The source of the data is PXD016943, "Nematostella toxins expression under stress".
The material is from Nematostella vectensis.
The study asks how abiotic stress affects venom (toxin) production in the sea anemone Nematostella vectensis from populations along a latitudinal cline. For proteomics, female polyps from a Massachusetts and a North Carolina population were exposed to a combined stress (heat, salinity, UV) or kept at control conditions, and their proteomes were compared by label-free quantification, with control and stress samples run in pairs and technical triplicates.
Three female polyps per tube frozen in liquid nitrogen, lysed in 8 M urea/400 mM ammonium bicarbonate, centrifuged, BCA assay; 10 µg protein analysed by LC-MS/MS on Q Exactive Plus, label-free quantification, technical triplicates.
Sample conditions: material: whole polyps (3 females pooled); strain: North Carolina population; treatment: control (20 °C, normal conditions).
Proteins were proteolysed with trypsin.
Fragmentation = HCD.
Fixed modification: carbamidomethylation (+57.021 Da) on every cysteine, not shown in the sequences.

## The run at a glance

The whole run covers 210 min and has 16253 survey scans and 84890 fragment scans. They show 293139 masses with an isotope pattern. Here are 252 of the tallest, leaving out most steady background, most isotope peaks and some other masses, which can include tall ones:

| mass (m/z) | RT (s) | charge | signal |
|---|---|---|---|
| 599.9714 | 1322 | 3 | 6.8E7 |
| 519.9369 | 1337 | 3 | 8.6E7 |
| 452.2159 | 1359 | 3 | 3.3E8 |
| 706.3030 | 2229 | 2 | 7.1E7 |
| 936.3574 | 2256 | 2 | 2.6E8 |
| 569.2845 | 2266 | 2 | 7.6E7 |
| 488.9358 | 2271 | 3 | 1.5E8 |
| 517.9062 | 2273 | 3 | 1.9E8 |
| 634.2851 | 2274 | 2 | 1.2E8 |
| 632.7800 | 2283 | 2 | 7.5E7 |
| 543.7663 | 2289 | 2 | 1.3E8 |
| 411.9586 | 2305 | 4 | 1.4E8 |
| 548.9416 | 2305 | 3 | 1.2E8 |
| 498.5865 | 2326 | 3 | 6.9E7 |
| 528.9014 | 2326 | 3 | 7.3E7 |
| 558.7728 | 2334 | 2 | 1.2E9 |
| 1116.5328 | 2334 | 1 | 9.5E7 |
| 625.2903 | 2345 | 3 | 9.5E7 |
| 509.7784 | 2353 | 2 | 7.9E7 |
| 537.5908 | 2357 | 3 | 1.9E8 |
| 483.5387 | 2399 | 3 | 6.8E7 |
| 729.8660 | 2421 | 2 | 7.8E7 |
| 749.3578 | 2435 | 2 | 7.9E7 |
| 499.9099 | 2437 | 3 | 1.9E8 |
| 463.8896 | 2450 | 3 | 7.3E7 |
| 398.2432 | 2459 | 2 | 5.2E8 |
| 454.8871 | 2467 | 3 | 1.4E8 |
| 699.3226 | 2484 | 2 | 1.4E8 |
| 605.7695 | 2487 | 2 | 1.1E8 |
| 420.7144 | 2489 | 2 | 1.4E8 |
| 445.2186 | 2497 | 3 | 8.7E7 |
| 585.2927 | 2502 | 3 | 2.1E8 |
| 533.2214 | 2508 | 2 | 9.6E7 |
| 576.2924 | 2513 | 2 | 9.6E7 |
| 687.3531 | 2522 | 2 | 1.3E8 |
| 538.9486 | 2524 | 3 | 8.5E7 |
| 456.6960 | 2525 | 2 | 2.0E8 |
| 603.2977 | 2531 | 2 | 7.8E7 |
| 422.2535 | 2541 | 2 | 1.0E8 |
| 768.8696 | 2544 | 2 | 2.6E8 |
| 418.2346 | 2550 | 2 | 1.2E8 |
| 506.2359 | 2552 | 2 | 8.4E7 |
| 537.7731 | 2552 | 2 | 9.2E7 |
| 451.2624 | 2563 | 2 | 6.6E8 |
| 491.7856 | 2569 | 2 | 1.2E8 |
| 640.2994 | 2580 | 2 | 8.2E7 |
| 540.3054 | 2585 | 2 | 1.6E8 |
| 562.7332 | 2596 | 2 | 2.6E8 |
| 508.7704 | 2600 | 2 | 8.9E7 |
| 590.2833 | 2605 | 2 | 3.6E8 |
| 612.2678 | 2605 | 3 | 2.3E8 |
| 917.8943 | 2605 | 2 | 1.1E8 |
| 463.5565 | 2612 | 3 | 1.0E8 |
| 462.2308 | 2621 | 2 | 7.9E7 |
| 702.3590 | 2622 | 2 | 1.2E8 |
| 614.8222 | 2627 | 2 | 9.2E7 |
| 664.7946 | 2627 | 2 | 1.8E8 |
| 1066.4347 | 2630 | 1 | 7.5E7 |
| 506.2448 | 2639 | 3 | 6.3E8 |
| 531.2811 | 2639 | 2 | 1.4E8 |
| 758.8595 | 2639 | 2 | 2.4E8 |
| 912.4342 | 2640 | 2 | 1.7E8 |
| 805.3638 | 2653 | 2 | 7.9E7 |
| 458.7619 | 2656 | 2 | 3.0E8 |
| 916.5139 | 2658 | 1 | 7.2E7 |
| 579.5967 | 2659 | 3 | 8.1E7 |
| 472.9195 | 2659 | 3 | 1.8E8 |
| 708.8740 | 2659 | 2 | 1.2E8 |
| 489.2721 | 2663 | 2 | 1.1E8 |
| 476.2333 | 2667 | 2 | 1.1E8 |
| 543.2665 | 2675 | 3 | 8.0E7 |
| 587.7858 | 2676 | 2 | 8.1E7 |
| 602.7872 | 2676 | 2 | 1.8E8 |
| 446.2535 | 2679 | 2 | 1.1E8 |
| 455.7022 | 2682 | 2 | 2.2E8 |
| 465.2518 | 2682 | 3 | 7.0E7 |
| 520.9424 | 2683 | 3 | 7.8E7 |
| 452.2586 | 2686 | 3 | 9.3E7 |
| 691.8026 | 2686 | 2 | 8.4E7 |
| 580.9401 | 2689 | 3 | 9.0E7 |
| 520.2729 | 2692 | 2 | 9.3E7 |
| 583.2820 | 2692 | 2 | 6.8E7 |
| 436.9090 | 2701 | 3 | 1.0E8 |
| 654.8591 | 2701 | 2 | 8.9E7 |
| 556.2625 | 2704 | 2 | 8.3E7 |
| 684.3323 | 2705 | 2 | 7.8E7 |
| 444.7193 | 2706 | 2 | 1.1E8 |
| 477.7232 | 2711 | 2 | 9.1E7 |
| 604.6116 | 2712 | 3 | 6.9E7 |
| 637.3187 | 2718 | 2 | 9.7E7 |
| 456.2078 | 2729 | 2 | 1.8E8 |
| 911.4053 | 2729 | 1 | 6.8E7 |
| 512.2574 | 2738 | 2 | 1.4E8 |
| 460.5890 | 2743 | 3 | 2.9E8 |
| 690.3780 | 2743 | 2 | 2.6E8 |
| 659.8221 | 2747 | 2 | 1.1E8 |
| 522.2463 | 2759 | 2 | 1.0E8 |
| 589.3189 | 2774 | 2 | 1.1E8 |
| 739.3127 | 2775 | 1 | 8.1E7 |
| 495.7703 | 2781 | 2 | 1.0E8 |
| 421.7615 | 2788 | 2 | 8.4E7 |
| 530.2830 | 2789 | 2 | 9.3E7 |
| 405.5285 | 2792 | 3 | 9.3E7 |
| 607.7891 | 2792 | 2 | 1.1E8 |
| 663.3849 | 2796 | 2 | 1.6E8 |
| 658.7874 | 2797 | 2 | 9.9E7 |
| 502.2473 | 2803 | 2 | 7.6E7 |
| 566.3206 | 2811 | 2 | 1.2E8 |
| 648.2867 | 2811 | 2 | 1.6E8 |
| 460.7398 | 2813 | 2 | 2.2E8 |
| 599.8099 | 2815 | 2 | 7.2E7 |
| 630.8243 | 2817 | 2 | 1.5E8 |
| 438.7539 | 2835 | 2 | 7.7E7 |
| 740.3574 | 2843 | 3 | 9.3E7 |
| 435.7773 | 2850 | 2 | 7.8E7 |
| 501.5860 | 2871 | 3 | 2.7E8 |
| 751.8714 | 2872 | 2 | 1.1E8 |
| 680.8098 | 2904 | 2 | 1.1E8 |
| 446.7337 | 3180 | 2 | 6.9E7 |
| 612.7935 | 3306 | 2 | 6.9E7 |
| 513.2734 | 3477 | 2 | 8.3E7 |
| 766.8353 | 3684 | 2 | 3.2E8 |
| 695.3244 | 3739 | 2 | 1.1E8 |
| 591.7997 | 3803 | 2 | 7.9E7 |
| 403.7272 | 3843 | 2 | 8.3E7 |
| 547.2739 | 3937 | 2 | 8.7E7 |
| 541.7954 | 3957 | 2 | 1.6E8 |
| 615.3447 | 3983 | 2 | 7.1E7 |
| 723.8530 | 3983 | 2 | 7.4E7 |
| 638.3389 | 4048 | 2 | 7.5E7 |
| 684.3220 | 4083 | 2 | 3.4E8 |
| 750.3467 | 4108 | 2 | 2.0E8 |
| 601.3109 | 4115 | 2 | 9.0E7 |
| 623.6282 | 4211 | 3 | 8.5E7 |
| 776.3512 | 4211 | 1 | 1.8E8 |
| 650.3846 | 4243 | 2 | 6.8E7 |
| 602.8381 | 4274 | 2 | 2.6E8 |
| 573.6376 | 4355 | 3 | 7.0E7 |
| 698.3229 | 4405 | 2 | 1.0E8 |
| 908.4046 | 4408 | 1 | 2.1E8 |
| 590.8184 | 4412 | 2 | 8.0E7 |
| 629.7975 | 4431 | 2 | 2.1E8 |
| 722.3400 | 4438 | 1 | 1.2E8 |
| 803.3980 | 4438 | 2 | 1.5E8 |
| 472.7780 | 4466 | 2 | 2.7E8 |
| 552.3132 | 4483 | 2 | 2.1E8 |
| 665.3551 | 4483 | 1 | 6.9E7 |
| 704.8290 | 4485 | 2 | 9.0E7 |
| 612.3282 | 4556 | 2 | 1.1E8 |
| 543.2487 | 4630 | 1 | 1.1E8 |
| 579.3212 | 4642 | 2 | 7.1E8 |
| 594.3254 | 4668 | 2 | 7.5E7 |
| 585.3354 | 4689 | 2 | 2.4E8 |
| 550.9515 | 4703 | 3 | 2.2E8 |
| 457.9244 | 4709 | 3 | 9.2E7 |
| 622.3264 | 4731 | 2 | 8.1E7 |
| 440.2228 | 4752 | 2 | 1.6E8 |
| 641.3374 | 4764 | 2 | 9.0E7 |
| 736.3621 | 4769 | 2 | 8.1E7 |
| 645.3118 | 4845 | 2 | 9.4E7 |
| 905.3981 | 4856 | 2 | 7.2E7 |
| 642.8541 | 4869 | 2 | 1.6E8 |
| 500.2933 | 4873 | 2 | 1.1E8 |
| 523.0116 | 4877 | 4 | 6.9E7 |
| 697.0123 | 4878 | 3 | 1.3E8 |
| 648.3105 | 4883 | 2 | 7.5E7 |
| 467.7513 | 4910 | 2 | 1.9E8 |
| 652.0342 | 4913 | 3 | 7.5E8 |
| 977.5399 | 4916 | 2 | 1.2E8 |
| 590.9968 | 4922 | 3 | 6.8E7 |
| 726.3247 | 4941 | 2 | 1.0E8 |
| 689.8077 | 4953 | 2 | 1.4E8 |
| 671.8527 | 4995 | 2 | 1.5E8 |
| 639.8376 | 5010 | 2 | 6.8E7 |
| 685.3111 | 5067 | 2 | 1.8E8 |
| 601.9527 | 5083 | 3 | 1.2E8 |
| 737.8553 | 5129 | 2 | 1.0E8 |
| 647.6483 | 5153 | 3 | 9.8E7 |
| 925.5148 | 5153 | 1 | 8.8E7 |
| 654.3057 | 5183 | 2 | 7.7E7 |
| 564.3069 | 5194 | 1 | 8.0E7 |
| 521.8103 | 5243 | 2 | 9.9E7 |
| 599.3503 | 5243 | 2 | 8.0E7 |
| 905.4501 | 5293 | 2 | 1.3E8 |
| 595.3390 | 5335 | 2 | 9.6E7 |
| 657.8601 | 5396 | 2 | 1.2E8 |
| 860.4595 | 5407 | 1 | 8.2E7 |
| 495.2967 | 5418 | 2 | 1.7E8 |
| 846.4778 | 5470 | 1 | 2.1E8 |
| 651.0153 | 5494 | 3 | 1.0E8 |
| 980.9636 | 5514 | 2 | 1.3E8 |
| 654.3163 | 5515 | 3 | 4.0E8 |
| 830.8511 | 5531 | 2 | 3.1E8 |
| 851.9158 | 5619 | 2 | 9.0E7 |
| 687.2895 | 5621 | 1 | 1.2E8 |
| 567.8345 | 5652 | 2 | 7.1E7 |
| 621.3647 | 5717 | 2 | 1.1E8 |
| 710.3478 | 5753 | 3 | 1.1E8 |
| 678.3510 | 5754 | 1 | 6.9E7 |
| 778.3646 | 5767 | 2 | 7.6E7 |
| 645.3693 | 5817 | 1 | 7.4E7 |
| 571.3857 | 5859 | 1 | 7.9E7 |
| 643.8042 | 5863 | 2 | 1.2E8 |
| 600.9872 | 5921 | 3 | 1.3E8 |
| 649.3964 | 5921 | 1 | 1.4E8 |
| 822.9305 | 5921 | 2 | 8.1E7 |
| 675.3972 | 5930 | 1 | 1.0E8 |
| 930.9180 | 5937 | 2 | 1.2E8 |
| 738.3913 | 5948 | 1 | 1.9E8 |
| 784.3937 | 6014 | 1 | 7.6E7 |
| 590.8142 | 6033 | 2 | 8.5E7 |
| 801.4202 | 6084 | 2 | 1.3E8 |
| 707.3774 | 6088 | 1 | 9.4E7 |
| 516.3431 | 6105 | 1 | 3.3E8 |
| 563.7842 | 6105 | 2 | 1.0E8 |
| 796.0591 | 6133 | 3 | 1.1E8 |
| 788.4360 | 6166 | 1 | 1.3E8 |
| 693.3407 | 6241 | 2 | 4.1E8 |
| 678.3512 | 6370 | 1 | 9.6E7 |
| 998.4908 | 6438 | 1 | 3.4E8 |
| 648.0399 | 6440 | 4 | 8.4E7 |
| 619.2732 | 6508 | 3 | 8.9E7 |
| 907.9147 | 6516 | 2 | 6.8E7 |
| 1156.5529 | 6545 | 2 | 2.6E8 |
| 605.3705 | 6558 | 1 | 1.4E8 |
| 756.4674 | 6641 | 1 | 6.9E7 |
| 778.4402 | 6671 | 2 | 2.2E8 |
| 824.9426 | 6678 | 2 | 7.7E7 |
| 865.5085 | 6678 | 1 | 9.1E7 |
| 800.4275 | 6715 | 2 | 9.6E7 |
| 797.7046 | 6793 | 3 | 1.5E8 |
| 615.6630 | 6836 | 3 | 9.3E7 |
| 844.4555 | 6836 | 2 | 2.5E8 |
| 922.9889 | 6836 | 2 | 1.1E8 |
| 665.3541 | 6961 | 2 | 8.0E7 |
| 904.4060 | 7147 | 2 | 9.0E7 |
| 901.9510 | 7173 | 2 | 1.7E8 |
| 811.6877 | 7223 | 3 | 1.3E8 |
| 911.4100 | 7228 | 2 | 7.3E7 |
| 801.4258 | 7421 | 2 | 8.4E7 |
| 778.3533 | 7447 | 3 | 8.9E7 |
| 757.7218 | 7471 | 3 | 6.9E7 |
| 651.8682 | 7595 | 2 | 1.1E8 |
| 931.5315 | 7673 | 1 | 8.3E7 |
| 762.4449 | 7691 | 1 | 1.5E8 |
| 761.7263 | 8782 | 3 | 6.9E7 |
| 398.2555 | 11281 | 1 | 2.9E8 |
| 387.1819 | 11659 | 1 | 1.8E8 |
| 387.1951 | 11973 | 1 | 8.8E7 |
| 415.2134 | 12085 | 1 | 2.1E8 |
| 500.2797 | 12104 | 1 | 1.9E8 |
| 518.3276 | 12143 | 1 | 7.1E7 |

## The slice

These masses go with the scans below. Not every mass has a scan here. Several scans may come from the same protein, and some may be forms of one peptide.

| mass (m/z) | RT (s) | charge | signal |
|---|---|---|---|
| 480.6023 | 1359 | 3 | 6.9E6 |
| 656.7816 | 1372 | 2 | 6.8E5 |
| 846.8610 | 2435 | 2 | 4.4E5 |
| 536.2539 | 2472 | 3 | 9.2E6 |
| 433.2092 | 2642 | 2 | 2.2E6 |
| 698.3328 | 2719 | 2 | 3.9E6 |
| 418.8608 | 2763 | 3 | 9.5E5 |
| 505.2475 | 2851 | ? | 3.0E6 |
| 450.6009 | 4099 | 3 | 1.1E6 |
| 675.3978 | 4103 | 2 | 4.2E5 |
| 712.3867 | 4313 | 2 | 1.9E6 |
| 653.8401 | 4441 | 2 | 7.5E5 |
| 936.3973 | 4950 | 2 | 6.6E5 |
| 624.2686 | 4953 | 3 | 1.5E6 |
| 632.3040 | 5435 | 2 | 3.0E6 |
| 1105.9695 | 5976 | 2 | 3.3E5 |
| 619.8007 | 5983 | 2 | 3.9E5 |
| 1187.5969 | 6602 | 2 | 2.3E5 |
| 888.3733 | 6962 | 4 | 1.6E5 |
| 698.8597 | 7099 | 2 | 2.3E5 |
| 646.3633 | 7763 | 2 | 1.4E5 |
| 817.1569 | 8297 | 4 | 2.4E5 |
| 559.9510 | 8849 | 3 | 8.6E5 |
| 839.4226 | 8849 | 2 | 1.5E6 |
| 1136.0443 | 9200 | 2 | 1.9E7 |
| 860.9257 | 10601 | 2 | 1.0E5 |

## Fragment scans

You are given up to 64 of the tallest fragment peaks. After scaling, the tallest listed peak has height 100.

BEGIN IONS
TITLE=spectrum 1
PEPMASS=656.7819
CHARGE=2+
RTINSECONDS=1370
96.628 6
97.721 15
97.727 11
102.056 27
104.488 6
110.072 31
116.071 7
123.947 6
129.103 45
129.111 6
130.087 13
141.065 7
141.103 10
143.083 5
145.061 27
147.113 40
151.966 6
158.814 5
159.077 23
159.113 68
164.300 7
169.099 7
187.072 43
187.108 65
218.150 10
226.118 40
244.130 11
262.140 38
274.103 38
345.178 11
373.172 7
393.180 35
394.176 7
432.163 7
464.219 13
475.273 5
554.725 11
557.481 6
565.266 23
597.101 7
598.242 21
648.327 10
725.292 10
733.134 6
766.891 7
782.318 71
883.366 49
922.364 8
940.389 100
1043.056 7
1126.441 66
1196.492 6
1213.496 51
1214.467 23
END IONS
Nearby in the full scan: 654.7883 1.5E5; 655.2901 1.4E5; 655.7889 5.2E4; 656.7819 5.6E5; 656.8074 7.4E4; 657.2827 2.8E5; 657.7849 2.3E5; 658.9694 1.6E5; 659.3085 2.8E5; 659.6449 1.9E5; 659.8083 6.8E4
Best candidate: VSGEGTGCTAMDK
Confidence in the match: 0.99
Protein: LIM zinc-binding domain-containing protein (NEMVEDRAFT_v1g110149, A7S9J0)
What each peak is: y1 (147.113) | y2 (262.140) | y3 (393.180) | y4 (464.219) | y5 (565.266) | y6 (725.292) | y7 (782.318) | y8 (883.366) | y9 (940.389) | b2 (187.108) | b3 (244.130) | b4 (373.172) | y1-H2O (129.103) | y1-NH3 (130.087) | y11-H2O++ (554.725) | y12-H2O++ (598.242) | b2-H2O (169.099) | b3-H2O (226.118) | a2 (159.113) | a4 (345.178) | internal-GT-H2O (141.065) | internal-SG (145.061) | internal-GT (159.077) | internal-GE (187.072) | internal-SGE (274.103) | Imm-E (102.056)

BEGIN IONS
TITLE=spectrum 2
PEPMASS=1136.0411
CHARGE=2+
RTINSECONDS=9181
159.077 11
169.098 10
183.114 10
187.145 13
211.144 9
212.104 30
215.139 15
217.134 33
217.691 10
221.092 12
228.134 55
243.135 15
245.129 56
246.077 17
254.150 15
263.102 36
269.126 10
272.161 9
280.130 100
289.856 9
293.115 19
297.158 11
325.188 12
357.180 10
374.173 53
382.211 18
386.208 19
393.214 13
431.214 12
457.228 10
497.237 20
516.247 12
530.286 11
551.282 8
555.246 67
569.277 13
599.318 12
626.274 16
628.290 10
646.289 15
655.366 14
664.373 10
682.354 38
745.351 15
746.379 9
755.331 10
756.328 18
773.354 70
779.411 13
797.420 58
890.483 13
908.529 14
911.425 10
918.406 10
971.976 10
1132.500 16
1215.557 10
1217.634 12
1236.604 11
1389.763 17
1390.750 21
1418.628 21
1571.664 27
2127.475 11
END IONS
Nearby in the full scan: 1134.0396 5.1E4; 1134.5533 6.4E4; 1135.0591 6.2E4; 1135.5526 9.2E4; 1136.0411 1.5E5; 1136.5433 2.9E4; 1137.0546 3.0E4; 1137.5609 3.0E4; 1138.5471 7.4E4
Best candidate: none found

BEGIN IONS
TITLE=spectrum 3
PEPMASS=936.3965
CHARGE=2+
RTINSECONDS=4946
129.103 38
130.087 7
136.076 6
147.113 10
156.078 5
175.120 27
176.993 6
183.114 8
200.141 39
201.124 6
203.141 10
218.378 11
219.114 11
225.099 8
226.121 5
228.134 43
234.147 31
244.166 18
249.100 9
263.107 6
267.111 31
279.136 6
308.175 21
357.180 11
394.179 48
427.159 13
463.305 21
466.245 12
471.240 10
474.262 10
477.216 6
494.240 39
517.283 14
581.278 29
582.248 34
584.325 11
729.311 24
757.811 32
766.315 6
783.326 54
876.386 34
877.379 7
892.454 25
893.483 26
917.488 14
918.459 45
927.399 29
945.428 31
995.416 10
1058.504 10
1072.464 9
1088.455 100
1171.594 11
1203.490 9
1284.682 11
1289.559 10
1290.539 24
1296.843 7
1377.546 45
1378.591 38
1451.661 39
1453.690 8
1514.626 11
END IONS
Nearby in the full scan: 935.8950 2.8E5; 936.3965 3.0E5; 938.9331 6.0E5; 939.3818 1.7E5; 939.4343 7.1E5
Best candidate: NLEHSSDPDFFGMCSK selected as M+1
Confidence in the match: 0.99
Protein: LIM zinc-binding domain-containing protein (NEMVEDRAFT_v1g110149, A7S9J0)
What each peak is: y1 (147.113) | y2 (234.147) | y3 (394.179) | y5 (582.248) | y6 (729.311) | y7 (876.386) | y9 (1088.455) | y10 (1203.490) | y11 (1290.539) | y12 (1377.546) | y13 (1514.626) | y13++ (757.811) | b2 (228.134) | b3 (357.180) | b4 (494.240) | b5 (581.278) | b7 (783.326) | b9 (995.416) | b11 (1289.559) | y1-H2O (129.103) | y1-NH3 (130.087) | b4-NH3 (477.216) | b7-NH3 (766.315) | a2 (200.141) | a4 (466.245) | precursor-NH3++ (927.399) | internal-HS (225.099) | internal-EH-H2O (249.100) | internal-DF (263.107) | internal-EH (267.111) | internal-HSSD (427.159)

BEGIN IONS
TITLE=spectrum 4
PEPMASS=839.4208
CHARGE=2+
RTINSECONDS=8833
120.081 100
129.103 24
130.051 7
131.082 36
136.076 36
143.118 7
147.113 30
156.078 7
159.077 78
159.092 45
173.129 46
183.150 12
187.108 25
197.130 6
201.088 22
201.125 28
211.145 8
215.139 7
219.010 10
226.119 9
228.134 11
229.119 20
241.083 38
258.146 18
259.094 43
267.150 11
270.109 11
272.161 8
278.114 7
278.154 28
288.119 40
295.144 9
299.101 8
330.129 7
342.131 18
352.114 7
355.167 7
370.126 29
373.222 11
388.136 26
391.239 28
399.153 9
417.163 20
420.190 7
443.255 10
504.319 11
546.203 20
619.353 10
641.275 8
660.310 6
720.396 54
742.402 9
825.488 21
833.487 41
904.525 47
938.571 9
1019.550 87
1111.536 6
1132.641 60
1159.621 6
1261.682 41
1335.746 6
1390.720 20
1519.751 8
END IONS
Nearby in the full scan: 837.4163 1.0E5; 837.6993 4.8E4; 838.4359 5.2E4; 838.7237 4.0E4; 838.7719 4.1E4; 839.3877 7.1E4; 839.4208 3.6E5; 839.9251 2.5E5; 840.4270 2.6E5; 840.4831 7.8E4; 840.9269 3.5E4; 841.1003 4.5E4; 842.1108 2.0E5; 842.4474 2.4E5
Best candidate: SAEEELDALTDLLMK
Confidence in the match: 0.99
Protein: LIM zinc-binding domain-containing protein (NEMVEDRAFT_v1g110149, A7S9J0)
What each peak is: y1 (147.113) | y2 (278.154) | y3 (391.239) | y4 (504.319) | y5 (619.353) | y6 (720.396) | y7 (833.487) | y8 (904.525) | y9 (1019.550) | y10 (1132.641) | y11 (1261.682) | y12 (1390.720) | y13 (1519.751) | b2 (159.077) | b3 (288.119) | b4 (417.163) | b5 (546.203) | y1-H2O (129.103) | b3-H2O (270.109) | b4-H2O (399.153) | b6-H2O (641.275) | a2 (131.082) | internal-LT-H2O (197.130) | internal-AE (201.088) | internal-LD-CO (201.125) | internal-LT (215.139) | internal-LD (229.119) | internal-EE-H2O (241.083) | internal-EE (259.094) | internal-AEE (330.129) | internal-EEE-H2O (370.126) | internal-EEE (388.136) | internal-LTDL (443.255)

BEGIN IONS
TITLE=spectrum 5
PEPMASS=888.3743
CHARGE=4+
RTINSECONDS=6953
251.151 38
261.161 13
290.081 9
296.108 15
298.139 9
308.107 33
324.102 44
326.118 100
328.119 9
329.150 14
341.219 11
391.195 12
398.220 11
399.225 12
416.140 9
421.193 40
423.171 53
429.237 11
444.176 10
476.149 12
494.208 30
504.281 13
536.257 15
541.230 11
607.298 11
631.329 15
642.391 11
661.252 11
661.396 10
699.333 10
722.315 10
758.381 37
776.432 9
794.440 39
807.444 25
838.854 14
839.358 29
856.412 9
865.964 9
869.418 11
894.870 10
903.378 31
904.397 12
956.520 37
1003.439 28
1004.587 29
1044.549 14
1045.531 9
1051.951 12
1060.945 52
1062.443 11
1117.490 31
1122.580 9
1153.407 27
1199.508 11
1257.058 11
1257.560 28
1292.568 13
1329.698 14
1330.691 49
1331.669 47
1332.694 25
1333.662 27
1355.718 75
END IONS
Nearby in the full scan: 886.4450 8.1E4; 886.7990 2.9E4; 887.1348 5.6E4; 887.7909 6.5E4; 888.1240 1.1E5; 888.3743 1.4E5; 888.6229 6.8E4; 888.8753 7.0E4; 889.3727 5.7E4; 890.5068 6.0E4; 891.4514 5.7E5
Best candidate: VDNDAYCEADYLDSLETCWYCHQHITDR selected as M+1
Confidence in the match: 0.90
Protein: LIM zinc-binding domain-containing protein (NEMVEDRAFT_v1g110149, A7S9J0)
What each peak is: y3 (391.195) | y4 (504.281) | y12++ (838.854) | y13++ (903.378) | y15++ (1003.439) | y16++ (1060.945) | y17++ (1117.490) | b3 (329.150) | b4 (444.176) | b10 (1153.407) | y13-NH3++ (894.870) | y16-H2O++ (1051.951) | b6-NH3 (661.252) | y12++ isotope (839.358)

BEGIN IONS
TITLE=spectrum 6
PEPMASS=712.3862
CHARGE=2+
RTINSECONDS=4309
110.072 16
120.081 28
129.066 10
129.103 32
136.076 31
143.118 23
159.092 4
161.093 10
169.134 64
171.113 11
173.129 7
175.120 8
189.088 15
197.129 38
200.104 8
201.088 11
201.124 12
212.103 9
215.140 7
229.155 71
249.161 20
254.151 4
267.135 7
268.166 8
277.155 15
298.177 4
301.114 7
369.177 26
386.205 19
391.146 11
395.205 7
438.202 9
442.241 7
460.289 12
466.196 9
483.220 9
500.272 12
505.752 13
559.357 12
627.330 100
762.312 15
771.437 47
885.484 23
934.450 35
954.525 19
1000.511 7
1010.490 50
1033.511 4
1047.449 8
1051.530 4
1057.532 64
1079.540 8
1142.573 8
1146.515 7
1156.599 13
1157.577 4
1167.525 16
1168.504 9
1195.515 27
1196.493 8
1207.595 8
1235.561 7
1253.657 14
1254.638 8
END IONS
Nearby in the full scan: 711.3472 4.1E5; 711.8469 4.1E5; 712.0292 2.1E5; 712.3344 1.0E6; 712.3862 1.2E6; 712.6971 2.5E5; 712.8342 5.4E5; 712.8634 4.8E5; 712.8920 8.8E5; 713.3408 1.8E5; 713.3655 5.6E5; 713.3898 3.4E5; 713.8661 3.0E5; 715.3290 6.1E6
Best candidate: AVPVGDNPDVATLR
Confidence in the match: 0.99
Protein: Uncharacterized protein (NEMVEDRAFT_v1g207973, A7S7G4)
What each peak is: y1 (175.120) | y4 (460.289) | y5 (559.357) | y7 (771.437) | y8 (885.484) | y9 (1000.511) | y10 (1057.532) | y11 (1156.599) | y12 (1253.657) | y12++ (627.330) | b2 (171.113) | b3 (268.166) | a2 (143.118) | internal-PVG (254.151) | internal-PVGD (369.177) | internal-PVGDN (483.220)

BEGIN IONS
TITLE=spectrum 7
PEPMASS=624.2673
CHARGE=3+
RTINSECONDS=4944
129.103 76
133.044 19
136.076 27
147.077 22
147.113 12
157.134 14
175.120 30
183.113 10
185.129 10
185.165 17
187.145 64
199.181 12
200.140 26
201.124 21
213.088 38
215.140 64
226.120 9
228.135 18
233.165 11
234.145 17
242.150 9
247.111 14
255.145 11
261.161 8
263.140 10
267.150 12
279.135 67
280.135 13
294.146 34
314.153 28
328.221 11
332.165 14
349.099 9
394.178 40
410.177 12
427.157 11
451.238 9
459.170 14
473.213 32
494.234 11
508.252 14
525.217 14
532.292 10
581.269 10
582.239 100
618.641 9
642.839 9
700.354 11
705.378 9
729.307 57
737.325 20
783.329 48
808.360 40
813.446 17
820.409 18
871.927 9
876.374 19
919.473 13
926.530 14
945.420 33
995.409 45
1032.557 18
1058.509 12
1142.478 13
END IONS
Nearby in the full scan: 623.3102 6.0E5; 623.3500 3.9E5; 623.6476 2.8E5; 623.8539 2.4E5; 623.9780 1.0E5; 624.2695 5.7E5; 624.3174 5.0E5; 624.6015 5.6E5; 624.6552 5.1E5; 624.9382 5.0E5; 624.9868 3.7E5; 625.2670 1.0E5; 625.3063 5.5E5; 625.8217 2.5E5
Best candidate: NLEHSSDPDFFGMCSK
Confidence in the match: 0.99
Protein: LIM zinc-binding domain-containing protein (NEMVEDRAFT_v1g110149, A7S9J0)
What each peak is: y1 (147.113) | y2 (234.145) | y3 (394.178) | y4 (525.217) | y5 (582.239) | y6 (729.307) | y7 (876.374) | b2 (228.135) | b4 (494.234) | b5 (581.269) | b7 (783.329) | b9 (995.409) | b10 (1142.478) | y1-H2O (129.103) | a2 (200.140) | internal-GMC (349.099) | internal-HSSD (427.157) | Imm-C(cam) (133.044)

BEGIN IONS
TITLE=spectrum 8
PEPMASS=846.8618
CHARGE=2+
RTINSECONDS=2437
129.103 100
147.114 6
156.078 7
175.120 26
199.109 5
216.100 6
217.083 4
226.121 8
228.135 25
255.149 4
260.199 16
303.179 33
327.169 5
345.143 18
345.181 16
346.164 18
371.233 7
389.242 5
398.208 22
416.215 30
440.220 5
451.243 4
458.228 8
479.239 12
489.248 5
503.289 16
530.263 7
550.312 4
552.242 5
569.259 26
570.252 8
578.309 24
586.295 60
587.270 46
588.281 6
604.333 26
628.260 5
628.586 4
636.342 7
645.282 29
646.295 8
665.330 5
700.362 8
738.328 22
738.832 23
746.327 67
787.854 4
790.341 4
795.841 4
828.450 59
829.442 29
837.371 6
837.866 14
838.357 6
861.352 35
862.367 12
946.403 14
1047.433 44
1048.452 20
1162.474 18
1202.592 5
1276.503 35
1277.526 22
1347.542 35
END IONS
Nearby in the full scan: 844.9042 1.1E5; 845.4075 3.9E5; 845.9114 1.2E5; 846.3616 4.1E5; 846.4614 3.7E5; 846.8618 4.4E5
Best candidate: TDKANDWDCPGEQR selected as M+1
Confidence in the match: 0.99
Protein: Uncharacterized protein (NEMVEDRAFT_v1g207973, A7S7G4)
What each peak is: y1 (175.120) | y2 (303.179) | y4 (489.248) | y5 (586.295) | y6 (746.327) | y7 (861.352) | y8 (1047.433) | y9 (1162.474) | y10 (1276.503) | y11 (1347.542) | y12++ (738.328) | y13++ (795.841) | b2 (217.083) | b3 (345.181) | b4 (416.215) | b5 (530.263) | b6 (645.282) | b8 (946.403) | y5-NH3 (569.259) | b3-H2O (327.169) | b4-H2O (398.208) | b6-NH3 (628.260) | y12++ isotope (738.832)

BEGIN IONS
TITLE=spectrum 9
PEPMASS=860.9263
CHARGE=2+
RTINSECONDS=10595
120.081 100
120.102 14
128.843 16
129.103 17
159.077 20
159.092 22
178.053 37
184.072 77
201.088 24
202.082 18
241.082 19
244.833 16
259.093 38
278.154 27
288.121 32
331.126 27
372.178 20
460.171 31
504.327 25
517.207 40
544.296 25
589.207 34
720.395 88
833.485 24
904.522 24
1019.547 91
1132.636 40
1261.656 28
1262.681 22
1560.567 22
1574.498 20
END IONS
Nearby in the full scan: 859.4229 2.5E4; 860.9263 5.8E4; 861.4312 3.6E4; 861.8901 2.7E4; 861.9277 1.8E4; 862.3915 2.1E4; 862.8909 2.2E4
Compared with scan 4, the neutral mass is about 43.01 Da heavier. The peaks in common include scan 4's y2, y4, y6, y7, y8, y9, y10 and y11. Shifted by that mass: that scan's b2 to 202.082, b3 to 331.126, b4 to 460.171, b5 to 589.207.
Best candidate: (carb)-SAEEELDALTDLLMK
Confidence in the match: 0.90
Protein: LIM zinc-binding domain-containing protein (NEMVEDRAFT_v1g110149, A7S9J0)
What each peak is: y2 (278.154) | y4 (504.327) | y6 (720.395) | y7 (833.485) | y8 (904.522) | y9 (1019.547) | y10 (1132.636) | y11 (1261.656) | b2 (202.082) | b3 (331.126) | b4 (460.171) | b5 (589.207) | y1-H2O (129.103) | b2-H2O (184.072) | internal-AE (201.088) | internal-EE-H2O (241.082) | internal-EE (259.093) | internal-EEL (372.178)

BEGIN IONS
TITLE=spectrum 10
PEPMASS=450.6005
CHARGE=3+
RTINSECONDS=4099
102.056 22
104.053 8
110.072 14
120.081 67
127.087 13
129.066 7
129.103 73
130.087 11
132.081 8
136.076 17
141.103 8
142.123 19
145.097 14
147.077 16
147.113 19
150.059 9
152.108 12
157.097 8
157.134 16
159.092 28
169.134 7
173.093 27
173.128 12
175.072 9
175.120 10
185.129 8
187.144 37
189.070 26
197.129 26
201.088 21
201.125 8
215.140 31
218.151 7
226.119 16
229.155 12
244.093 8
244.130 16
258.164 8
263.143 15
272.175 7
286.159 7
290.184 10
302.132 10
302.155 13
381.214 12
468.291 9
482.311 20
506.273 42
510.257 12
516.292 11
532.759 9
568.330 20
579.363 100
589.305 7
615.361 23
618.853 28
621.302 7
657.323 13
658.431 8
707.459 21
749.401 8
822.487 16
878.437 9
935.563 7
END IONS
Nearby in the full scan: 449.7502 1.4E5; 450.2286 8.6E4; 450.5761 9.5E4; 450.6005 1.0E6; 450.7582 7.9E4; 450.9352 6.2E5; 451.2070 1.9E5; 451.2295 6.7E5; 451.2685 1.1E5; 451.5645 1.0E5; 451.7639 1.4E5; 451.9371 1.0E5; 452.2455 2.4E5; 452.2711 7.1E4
Best candidate: LTAELDKPPRPL
Confidence in the match: 0.99
Protein: LIM zinc-binding domain-containing protein (NEMVEDRAFT_v1g110149, A7S9J0)
What each peak is: y2 (229.155) | y4 (482.311) | y5 (579.363) | y5++ (290.184) | y6 (707.459) | y7 (822.487) | y8 (935.563) | y8++ (468.291) | y10++ (568.330) | y11++ (618.853) | b2 (215.140) | b2-H2O (197.129) | a2 (187.144) | Imm-E (102.056)

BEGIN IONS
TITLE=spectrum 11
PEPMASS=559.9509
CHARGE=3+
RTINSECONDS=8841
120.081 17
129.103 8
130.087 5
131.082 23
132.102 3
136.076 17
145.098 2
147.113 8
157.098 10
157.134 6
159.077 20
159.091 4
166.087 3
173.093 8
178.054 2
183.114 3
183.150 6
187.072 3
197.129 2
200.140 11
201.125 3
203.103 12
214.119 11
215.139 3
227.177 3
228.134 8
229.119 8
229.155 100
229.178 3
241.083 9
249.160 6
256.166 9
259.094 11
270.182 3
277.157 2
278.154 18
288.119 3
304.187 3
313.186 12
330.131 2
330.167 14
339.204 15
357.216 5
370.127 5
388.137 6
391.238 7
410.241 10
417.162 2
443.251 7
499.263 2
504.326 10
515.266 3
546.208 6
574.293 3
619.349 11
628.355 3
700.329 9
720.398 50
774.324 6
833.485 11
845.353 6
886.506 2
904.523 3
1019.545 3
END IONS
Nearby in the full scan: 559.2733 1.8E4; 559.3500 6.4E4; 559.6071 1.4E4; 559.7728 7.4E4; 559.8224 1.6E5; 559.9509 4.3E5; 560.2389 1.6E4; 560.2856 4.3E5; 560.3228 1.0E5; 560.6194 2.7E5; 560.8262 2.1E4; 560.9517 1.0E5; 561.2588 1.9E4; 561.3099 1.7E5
Same neutral mass as scan 4, in a different charge state and at about the same time. The peaks in common include scan 4's y2, y3, y4, y5, y6, y7, y8 and y9.
Best candidate: SAEEELDALTDLLMK
Confidence in the match: 0.99
Protein: LIM zinc-binding domain-containing protein (NEMVEDRAFT_v1g110149, A7S9J0)
What each peak is: y1 (147.113) | y2 (278.154) | y3 (391.238) | y4 (504.326) | y5 (619.349) | y6 (720.398) | y7 (833.485) | y8 (904.523) | y9 (1019.545) | b2 (159.077) | b3 (288.119) | b4 (417.162) | b5 (546.208) | b7 (774.324) | b8 (845.353) | y1-H2O (129.103) | y1-NH3 (130.087) | y8-H2O (886.506) | a2 (131.082) | internal-AEE (330.131) | internal-LTD (330.167) | internal-EEE-H2O (370.127) | internal-EEE (388.137) | internal-LTDL (443.251)

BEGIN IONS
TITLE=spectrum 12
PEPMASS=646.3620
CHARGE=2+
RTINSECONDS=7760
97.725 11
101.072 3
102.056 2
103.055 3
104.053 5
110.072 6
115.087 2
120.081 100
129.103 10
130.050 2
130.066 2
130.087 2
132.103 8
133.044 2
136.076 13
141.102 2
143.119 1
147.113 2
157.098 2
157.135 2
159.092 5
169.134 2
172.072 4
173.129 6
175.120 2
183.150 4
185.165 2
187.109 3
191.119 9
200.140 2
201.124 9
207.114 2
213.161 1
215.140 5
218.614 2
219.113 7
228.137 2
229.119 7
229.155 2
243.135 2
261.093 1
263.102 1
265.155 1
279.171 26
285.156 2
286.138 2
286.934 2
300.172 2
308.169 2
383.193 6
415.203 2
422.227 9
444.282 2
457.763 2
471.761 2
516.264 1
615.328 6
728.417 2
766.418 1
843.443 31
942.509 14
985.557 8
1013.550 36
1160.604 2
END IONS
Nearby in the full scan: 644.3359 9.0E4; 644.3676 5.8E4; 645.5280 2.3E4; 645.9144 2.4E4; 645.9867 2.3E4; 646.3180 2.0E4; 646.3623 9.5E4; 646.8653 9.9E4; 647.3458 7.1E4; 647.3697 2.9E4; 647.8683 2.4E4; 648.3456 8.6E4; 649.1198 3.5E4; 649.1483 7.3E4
Best candidate: no confident match

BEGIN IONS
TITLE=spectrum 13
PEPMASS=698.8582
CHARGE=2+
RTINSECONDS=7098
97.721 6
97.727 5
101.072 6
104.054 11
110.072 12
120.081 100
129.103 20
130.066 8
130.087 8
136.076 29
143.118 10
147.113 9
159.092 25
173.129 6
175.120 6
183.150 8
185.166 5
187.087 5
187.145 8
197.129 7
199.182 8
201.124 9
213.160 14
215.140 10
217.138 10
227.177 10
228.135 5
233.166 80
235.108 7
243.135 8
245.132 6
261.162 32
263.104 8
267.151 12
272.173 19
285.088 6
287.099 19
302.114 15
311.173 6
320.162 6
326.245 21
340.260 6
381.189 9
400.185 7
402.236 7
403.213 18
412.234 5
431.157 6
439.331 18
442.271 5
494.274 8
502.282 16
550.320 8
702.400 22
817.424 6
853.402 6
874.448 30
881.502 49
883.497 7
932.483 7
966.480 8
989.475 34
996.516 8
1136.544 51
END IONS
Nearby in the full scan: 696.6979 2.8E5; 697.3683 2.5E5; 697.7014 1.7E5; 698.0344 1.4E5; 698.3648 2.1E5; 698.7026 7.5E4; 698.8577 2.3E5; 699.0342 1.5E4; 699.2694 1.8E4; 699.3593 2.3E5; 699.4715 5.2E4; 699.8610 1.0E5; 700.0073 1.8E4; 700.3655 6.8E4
Best candidate: LFFDGDSIVMPR
Confidence in the match: 0.99
Protein: Uncharacterized protein (NEMVEDRAFT_v1g246686, A7SQ27)
What each peak is: y1 (175.120) | y2 (272.173) | y3 (403.213) | y4 (502.282) | y6 (702.400) | y7 (817.424) | y8 (874.448) | y9 (989.475) | y10 (1136.544) | b2 (261.162) | a2 (233.166) | internal-SI-CO (173.129) | internal-IV-CO (185.166) | internal-SI (201.124) | internal-IV (213.160) | internal-FD-CO (235.108) | internal-FD (263.104) | Imm-M (104.054) | Imm-F (120.081)

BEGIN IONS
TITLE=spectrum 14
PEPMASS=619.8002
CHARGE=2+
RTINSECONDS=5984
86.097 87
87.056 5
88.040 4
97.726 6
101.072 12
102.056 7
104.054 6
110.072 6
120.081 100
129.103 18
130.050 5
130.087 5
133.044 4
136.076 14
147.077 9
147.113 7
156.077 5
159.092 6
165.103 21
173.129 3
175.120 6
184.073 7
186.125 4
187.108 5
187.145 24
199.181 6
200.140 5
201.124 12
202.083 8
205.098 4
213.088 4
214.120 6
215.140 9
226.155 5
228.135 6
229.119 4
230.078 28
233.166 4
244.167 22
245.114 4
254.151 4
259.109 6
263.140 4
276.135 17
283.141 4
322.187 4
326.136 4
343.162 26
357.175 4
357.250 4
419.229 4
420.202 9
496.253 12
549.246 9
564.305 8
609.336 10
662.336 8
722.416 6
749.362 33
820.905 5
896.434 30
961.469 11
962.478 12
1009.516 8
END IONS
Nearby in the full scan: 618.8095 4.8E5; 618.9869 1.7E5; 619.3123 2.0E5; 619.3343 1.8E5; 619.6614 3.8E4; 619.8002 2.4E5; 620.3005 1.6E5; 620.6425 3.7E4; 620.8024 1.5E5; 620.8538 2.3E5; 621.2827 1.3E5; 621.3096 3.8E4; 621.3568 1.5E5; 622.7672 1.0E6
Best candidate: NDLFSLEGGMR
Confidence in the match: 0.99
Protein: Uncharacterized protein (NEMVEDRAFT_v1g207973, A7S7G4)
What each peak is: y1 (175.120) | y4 (420.202) | y5 (549.246) | y6 (662.336) | y7 (749.362) | y8 (896.434) | y9 (1009.516) | b2 (230.078) | b3 (343.162) | y9-H2O++ (496.253) | b3-NH3 (326.136) | a1 (87.056) | a2 (202.083) | internal-SL-CO (173.129) | internal-SL (201.124) | internal-DL (229.119) | internal-LEGG (357.175) | Imm-L/I (86.097) | Imm-D (88.040) | Imm-E (102.056) | Imm-M (104.054) | Imm-F (120.081)

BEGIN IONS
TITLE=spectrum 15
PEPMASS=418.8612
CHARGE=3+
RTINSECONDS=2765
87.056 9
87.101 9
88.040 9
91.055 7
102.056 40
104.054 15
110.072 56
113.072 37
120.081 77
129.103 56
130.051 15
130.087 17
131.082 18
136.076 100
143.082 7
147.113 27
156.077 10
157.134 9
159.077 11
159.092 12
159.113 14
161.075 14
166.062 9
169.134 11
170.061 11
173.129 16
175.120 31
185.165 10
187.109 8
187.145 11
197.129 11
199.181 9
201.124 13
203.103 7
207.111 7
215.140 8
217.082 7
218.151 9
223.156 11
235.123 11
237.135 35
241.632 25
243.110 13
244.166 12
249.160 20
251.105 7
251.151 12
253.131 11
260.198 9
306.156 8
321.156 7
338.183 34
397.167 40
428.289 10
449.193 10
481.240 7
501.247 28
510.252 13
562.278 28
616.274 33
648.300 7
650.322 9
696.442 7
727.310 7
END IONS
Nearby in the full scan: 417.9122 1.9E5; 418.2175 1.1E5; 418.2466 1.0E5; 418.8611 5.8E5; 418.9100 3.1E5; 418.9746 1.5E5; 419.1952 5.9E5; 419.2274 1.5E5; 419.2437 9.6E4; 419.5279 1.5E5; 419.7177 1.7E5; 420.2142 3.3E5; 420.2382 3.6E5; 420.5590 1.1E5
Best candidate: VHCLEDYYR
Confidence in the match: 0.99
Protein: LIM zinc-binding domain-containing protein (NEMVEDRAFT_v1g110149, A7S9J0)
What each peak is: y1 (175.120) | y2 (338.183) | y3 (501.247) | y4 (616.274) | b2 (237.135) | b3 (397.167) | b4 (510.252) | y2-NH3 (321.156) | y5-H2O (727.310) | Imm-D (88.040) | Imm-E (102.056) | Imm-H (110.072) | Imm-Y (136.076)

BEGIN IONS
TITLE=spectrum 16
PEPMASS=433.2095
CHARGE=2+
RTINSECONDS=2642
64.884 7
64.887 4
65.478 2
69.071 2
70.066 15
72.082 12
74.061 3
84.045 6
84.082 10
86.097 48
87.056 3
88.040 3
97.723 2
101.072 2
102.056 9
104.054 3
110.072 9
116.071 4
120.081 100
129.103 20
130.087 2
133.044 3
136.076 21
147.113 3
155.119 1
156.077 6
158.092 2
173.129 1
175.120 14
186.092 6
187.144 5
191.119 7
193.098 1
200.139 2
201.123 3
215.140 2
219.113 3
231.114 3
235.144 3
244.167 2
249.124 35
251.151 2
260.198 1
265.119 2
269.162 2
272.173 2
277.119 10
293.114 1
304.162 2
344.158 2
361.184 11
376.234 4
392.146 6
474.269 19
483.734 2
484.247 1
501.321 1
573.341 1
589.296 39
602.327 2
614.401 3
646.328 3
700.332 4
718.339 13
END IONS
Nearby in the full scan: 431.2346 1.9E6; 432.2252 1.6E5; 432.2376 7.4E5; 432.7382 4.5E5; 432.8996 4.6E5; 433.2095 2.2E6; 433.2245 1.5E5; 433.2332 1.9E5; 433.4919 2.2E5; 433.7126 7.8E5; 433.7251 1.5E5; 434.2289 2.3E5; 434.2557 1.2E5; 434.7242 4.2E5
Best candidate: FEDLGER
Confidence in the match: 0.99
Protein: Uncharacterized protein (NEMVEDRAFT_v1g246686, A7SQ27)
What each peak is: y1 (175.120) | y2 (304.162) | y3 (361.184) | y4 (474.269) | y5 (589.296) | y6 (718.339) | b2 (277.119) | b3 (392.146) | y1-NH3 (158.092) | y3-NH3 (344.158) | y6-H2O (700.332) | a2 (249.124) | Imm-E-H2O (84.045) | Imm-L/I (86.097) | Imm-D (88.040) | Imm-E (102.056) | Imm-F (120.081)

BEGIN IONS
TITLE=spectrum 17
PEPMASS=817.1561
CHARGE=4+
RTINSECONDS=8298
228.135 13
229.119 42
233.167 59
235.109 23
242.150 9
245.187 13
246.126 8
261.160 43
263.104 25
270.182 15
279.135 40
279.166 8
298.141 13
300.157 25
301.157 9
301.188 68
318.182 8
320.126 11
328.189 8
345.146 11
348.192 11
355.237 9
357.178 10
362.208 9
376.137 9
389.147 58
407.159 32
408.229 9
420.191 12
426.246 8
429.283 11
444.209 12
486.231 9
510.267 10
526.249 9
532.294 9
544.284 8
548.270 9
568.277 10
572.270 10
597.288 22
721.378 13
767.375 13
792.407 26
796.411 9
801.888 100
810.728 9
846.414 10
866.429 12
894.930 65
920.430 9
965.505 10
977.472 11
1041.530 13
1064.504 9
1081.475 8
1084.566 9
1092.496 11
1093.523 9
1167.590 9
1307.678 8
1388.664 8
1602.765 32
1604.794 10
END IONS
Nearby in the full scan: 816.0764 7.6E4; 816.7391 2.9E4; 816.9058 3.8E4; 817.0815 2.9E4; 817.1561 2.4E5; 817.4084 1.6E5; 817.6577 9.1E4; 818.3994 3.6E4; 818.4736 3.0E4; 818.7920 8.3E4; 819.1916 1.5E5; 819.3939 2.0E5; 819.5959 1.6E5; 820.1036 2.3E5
Best candidate: FIFSANSPAELDALWPSIEAQMCQEKPGK selected as M+1
Confidence in the match: 0.90
Protein: Uncharacterized protein (NEMVEDRAFT_v1g207973, A7S7G4)
What each peak is: y3 (301.188) | y4 (429.283) | y7 (846.414) | y14 (1602.765) | y14++ (801.888) | y15++ (894.930) | b2 (261.160) | b3 (408.229) | b7 (767.375) | b10 (1064.504) | a2 (233.167) | internal-PAE (298.141) | internal-LDA (300.157) | internal-IFS (348.192) | internal-FSAN (420.191) | internal-PAELD (526.249) | internal-PAELDA (597.288)

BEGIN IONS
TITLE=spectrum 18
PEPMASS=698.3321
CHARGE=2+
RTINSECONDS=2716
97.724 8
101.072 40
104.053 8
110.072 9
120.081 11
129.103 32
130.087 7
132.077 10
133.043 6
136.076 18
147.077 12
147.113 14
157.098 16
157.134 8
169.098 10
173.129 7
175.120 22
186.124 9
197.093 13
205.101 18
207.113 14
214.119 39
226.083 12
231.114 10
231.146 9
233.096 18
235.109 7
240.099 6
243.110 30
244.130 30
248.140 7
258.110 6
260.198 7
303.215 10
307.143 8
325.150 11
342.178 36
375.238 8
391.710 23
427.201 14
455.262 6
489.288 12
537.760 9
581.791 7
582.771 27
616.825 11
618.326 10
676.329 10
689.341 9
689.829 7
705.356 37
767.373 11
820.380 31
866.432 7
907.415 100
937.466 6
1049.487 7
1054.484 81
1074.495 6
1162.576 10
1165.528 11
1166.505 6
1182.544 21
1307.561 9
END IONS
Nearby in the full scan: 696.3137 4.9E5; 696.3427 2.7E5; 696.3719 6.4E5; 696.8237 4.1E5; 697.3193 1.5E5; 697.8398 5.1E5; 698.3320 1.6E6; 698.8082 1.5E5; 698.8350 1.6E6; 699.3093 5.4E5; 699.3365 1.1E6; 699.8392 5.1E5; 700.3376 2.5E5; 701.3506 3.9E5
Best candidate: VNQFSDSENSIR
Confidence in the match: 0.99
Protein: Uncharacterized protein (NEMVEDRAFT_v1g207973, A7S7G4)
What each peak is: y1 (175.120) | y3 (375.238) | y5 (618.326) | y6 (705.356) | y7 (820.380) | y8 (907.415) | y9 (1054.484) | y10 (1182.544) | b2 (214.119) | b3 (342.178) | y10-H2O++ (582.771) | b2-NH3 (197.093) | b3-NH3 (325.150) | a2 (186.124) | internal-FS-CO (207.113) | internal-FS (235.109) | internal-NQ (243.110) | Imm-Q (101.072) | Imm-F (120.081)

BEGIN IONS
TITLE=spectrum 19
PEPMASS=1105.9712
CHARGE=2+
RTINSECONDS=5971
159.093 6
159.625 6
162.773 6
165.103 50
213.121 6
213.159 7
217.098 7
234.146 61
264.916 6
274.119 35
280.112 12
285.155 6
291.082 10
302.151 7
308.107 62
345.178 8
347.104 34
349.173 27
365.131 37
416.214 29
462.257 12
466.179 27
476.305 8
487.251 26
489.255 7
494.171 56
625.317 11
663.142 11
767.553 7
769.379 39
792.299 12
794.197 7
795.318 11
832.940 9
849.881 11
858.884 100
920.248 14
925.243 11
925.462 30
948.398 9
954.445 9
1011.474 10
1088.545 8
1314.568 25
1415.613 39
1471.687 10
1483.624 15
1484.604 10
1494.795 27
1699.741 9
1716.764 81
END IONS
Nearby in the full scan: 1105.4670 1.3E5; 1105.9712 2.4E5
Best candidate: FCGEPGFTCNDGVGSYLDSK selected as M+1
Confidence in the match: 0.99
Protein: Uncharacterized protein (NEMVEDRAFT_v1g246686, A7SQ27)
What each peak is: y2 (234.146) | y3 (349.173) | y4 (462.257) | y5 (625.317) | y7 (769.379) | y9 (925.462) | y12 (1314.568) | y13 (1415.613) | y16 (1716.764) | y16++ (858.884) | b2 (308.107) | b3 (365.131) | b4 (494.171) | b7 (795.318) | y16-NH3 (1699.741) | y16-H2O++ (849.881) | a2 (280.112) | a4 (466.179) | internal-PGF (302.151) | internal-CGE (347.104)

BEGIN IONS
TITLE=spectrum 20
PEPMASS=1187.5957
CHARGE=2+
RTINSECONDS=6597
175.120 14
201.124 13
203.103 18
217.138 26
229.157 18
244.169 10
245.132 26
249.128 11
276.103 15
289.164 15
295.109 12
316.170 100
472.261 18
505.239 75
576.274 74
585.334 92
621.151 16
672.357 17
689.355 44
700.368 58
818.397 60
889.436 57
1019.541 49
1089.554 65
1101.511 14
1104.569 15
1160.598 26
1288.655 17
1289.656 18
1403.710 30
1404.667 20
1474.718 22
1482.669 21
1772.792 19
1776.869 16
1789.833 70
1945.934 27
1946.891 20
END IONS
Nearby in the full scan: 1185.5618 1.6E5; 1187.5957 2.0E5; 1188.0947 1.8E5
Best candidate: MIAIGVNSNADQASLAELASENR
Confidence in the match: 0.99
Protein: Uncharacterized protein (NEMVEDRAFT_v1g207973, A7S7G4)
What each peak is: y1 (175.120) | y2 (289.164) | y4 (505.239) | y5 (576.274) | y6 (689.355) | y7 (818.397) | y8 (889.436) | y10 (1089.554) | y11 (1160.598) | y12 (1288.655) | y14 (1474.718) | y17 (1789.833) | y19 (1945.934) | b2 (245.132) | b3 (316.170) | b6 (585.334) | y17-NH3 (1772.792) | a2 (217.138) | internal-SL (201.124) | y12 isotope (1289.656)

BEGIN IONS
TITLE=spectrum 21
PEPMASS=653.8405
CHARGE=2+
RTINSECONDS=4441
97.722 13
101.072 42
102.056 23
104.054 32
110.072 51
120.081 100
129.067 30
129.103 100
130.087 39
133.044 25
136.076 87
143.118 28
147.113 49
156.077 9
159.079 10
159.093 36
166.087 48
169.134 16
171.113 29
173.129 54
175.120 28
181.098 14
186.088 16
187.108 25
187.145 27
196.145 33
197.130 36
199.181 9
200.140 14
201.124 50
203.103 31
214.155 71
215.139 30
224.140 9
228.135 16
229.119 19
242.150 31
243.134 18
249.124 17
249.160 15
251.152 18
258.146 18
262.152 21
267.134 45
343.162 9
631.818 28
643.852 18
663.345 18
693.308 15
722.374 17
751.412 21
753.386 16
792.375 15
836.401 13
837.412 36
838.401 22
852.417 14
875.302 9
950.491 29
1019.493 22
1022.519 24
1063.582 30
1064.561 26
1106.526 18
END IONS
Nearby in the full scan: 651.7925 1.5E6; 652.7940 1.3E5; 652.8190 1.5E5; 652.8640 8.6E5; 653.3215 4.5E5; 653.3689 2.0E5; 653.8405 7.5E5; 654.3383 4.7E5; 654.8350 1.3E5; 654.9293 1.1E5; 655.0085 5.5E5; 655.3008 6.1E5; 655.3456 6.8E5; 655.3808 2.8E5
Best candidate: IGTSGTHVSVTTF
Confidence in the match: 0.65
Protein: Uncharacterized protein (NEMVEDRAFT_v1g207973, A7S7G4), if the peptide is right
What each peak is: y1 (166.087) | y2 (267.134) | b2 (171.113) | b8 (753.386) | y2-H2O (249.124) | b11-H2O (1022.519) | a2 (143.118) | Imm-H (110.072) | Imm-F (120.081)

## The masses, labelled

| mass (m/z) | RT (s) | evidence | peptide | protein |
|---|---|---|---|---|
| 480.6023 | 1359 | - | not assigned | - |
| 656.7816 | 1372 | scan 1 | VSGEGTGCTAMDK | LIM zinc-binding domain-containing protein (A7S9J0) |
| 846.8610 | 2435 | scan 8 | TDKANDWDCPGEQR selected as M+1 | Uncharacterized protein (A7S7G4) |
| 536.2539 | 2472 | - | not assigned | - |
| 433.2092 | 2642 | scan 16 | FEDLGER | Uncharacterized protein (A7SQ27) |
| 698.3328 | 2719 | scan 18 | VNQFSDSENSIR | Uncharacterized protein (A7S7G4) |
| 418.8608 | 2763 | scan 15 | VHCLEDYYR | LIM zinc-binding domain-containing protein (A7S9J0) |
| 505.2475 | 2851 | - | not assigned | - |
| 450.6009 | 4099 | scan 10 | LTAELDKPPRPL | LIM zinc-binding domain-containing protein (A7S9J0) |
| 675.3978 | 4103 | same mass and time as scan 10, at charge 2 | LTAELDKPPRPL | LIM zinc-binding domain-containing protein (A7S9J0) |
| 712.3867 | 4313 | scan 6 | AVPVGDNPDVATLR | Uncharacterized protein (A7S7G4) |
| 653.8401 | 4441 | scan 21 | IGTSGTHVSVTTF (uncertain) | Uncharacterized protein (A7S7G4), if the peptide is right |
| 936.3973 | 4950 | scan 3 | NLEHSSDPDFFGMCSK selected as M+1 | LIM zinc-binding domain-containing protein (A7S9J0) |
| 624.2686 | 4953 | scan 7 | NLEHSSDPDFFGMCSK | LIM zinc-binding domain-containing protein (A7S9J0) |
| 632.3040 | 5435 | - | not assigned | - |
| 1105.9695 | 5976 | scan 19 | FCGEPGFTCNDGVGSYLDSK selected as M+1 | Uncharacterized protein (A7SQ27) |
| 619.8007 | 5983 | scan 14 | NDLFSLEGGMR | Uncharacterized protein (A7S7G4) |
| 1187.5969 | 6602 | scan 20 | MIAIGVNSNADQASLAELASENR | Uncharacterized protein (A7S7G4) |
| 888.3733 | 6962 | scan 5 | VDNDAYCEADYLDSLETCWYCHQHITDR selected as M+1 | LIM zinc-binding domain-containing protein (A7S9J0) |
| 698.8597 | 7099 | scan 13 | LFFDGDSIVMPR | Uncharacterized protein (A7SQ27) |
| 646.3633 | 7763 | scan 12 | not assigned | - |
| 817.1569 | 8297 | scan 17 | FIFSANSPAELDALWPSIEAQMCQEKPGK selected as M+1 | Uncharacterized protein (A7S7G4) |
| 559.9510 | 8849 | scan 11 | SAEEELDALTDLLMK | LIM zinc-binding domain-containing protein (A7S9J0) |
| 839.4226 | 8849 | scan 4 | SAEEELDALTDLLMK | LIM zinc-binding domain-containing protein (A7S9J0) |
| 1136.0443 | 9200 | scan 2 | not assigned | - |
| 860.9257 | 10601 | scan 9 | (carb)-SAEEELDALTDLLMK | LIM zinc-binding domain-containing protein (A7S9J0) |

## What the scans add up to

- Scans 1, 3, 4, 5, 7, 9, 10, 11 and 15: 6 peptides of LIM zinc-binding domain-containing protein (NEMVEDRAFT_v1g110149, A7S9J0). These scans cover residues 8-38, 43-55, 79-106, 142-150 and 225-236 of its 240 residues.
- Scans 6, 8, 14, 17, 18 and 20: 6 peptides of Uncharacterized protein (NEMVEDRAFT_v1g207973, A7S7G4). These scans cover residues 97-108, 159-169, 205-256, 288-301 and 490-503 of its 1221 residues. Scan 21 may belong here too.
- Scans 13, 16 and 19: 3 peptides of Uncharacterized protein (NEMVEDRAFT_v1g246686, A7SQ27). These scans cover residues 66-72, 166-185 and 221-232 of its 408 residues.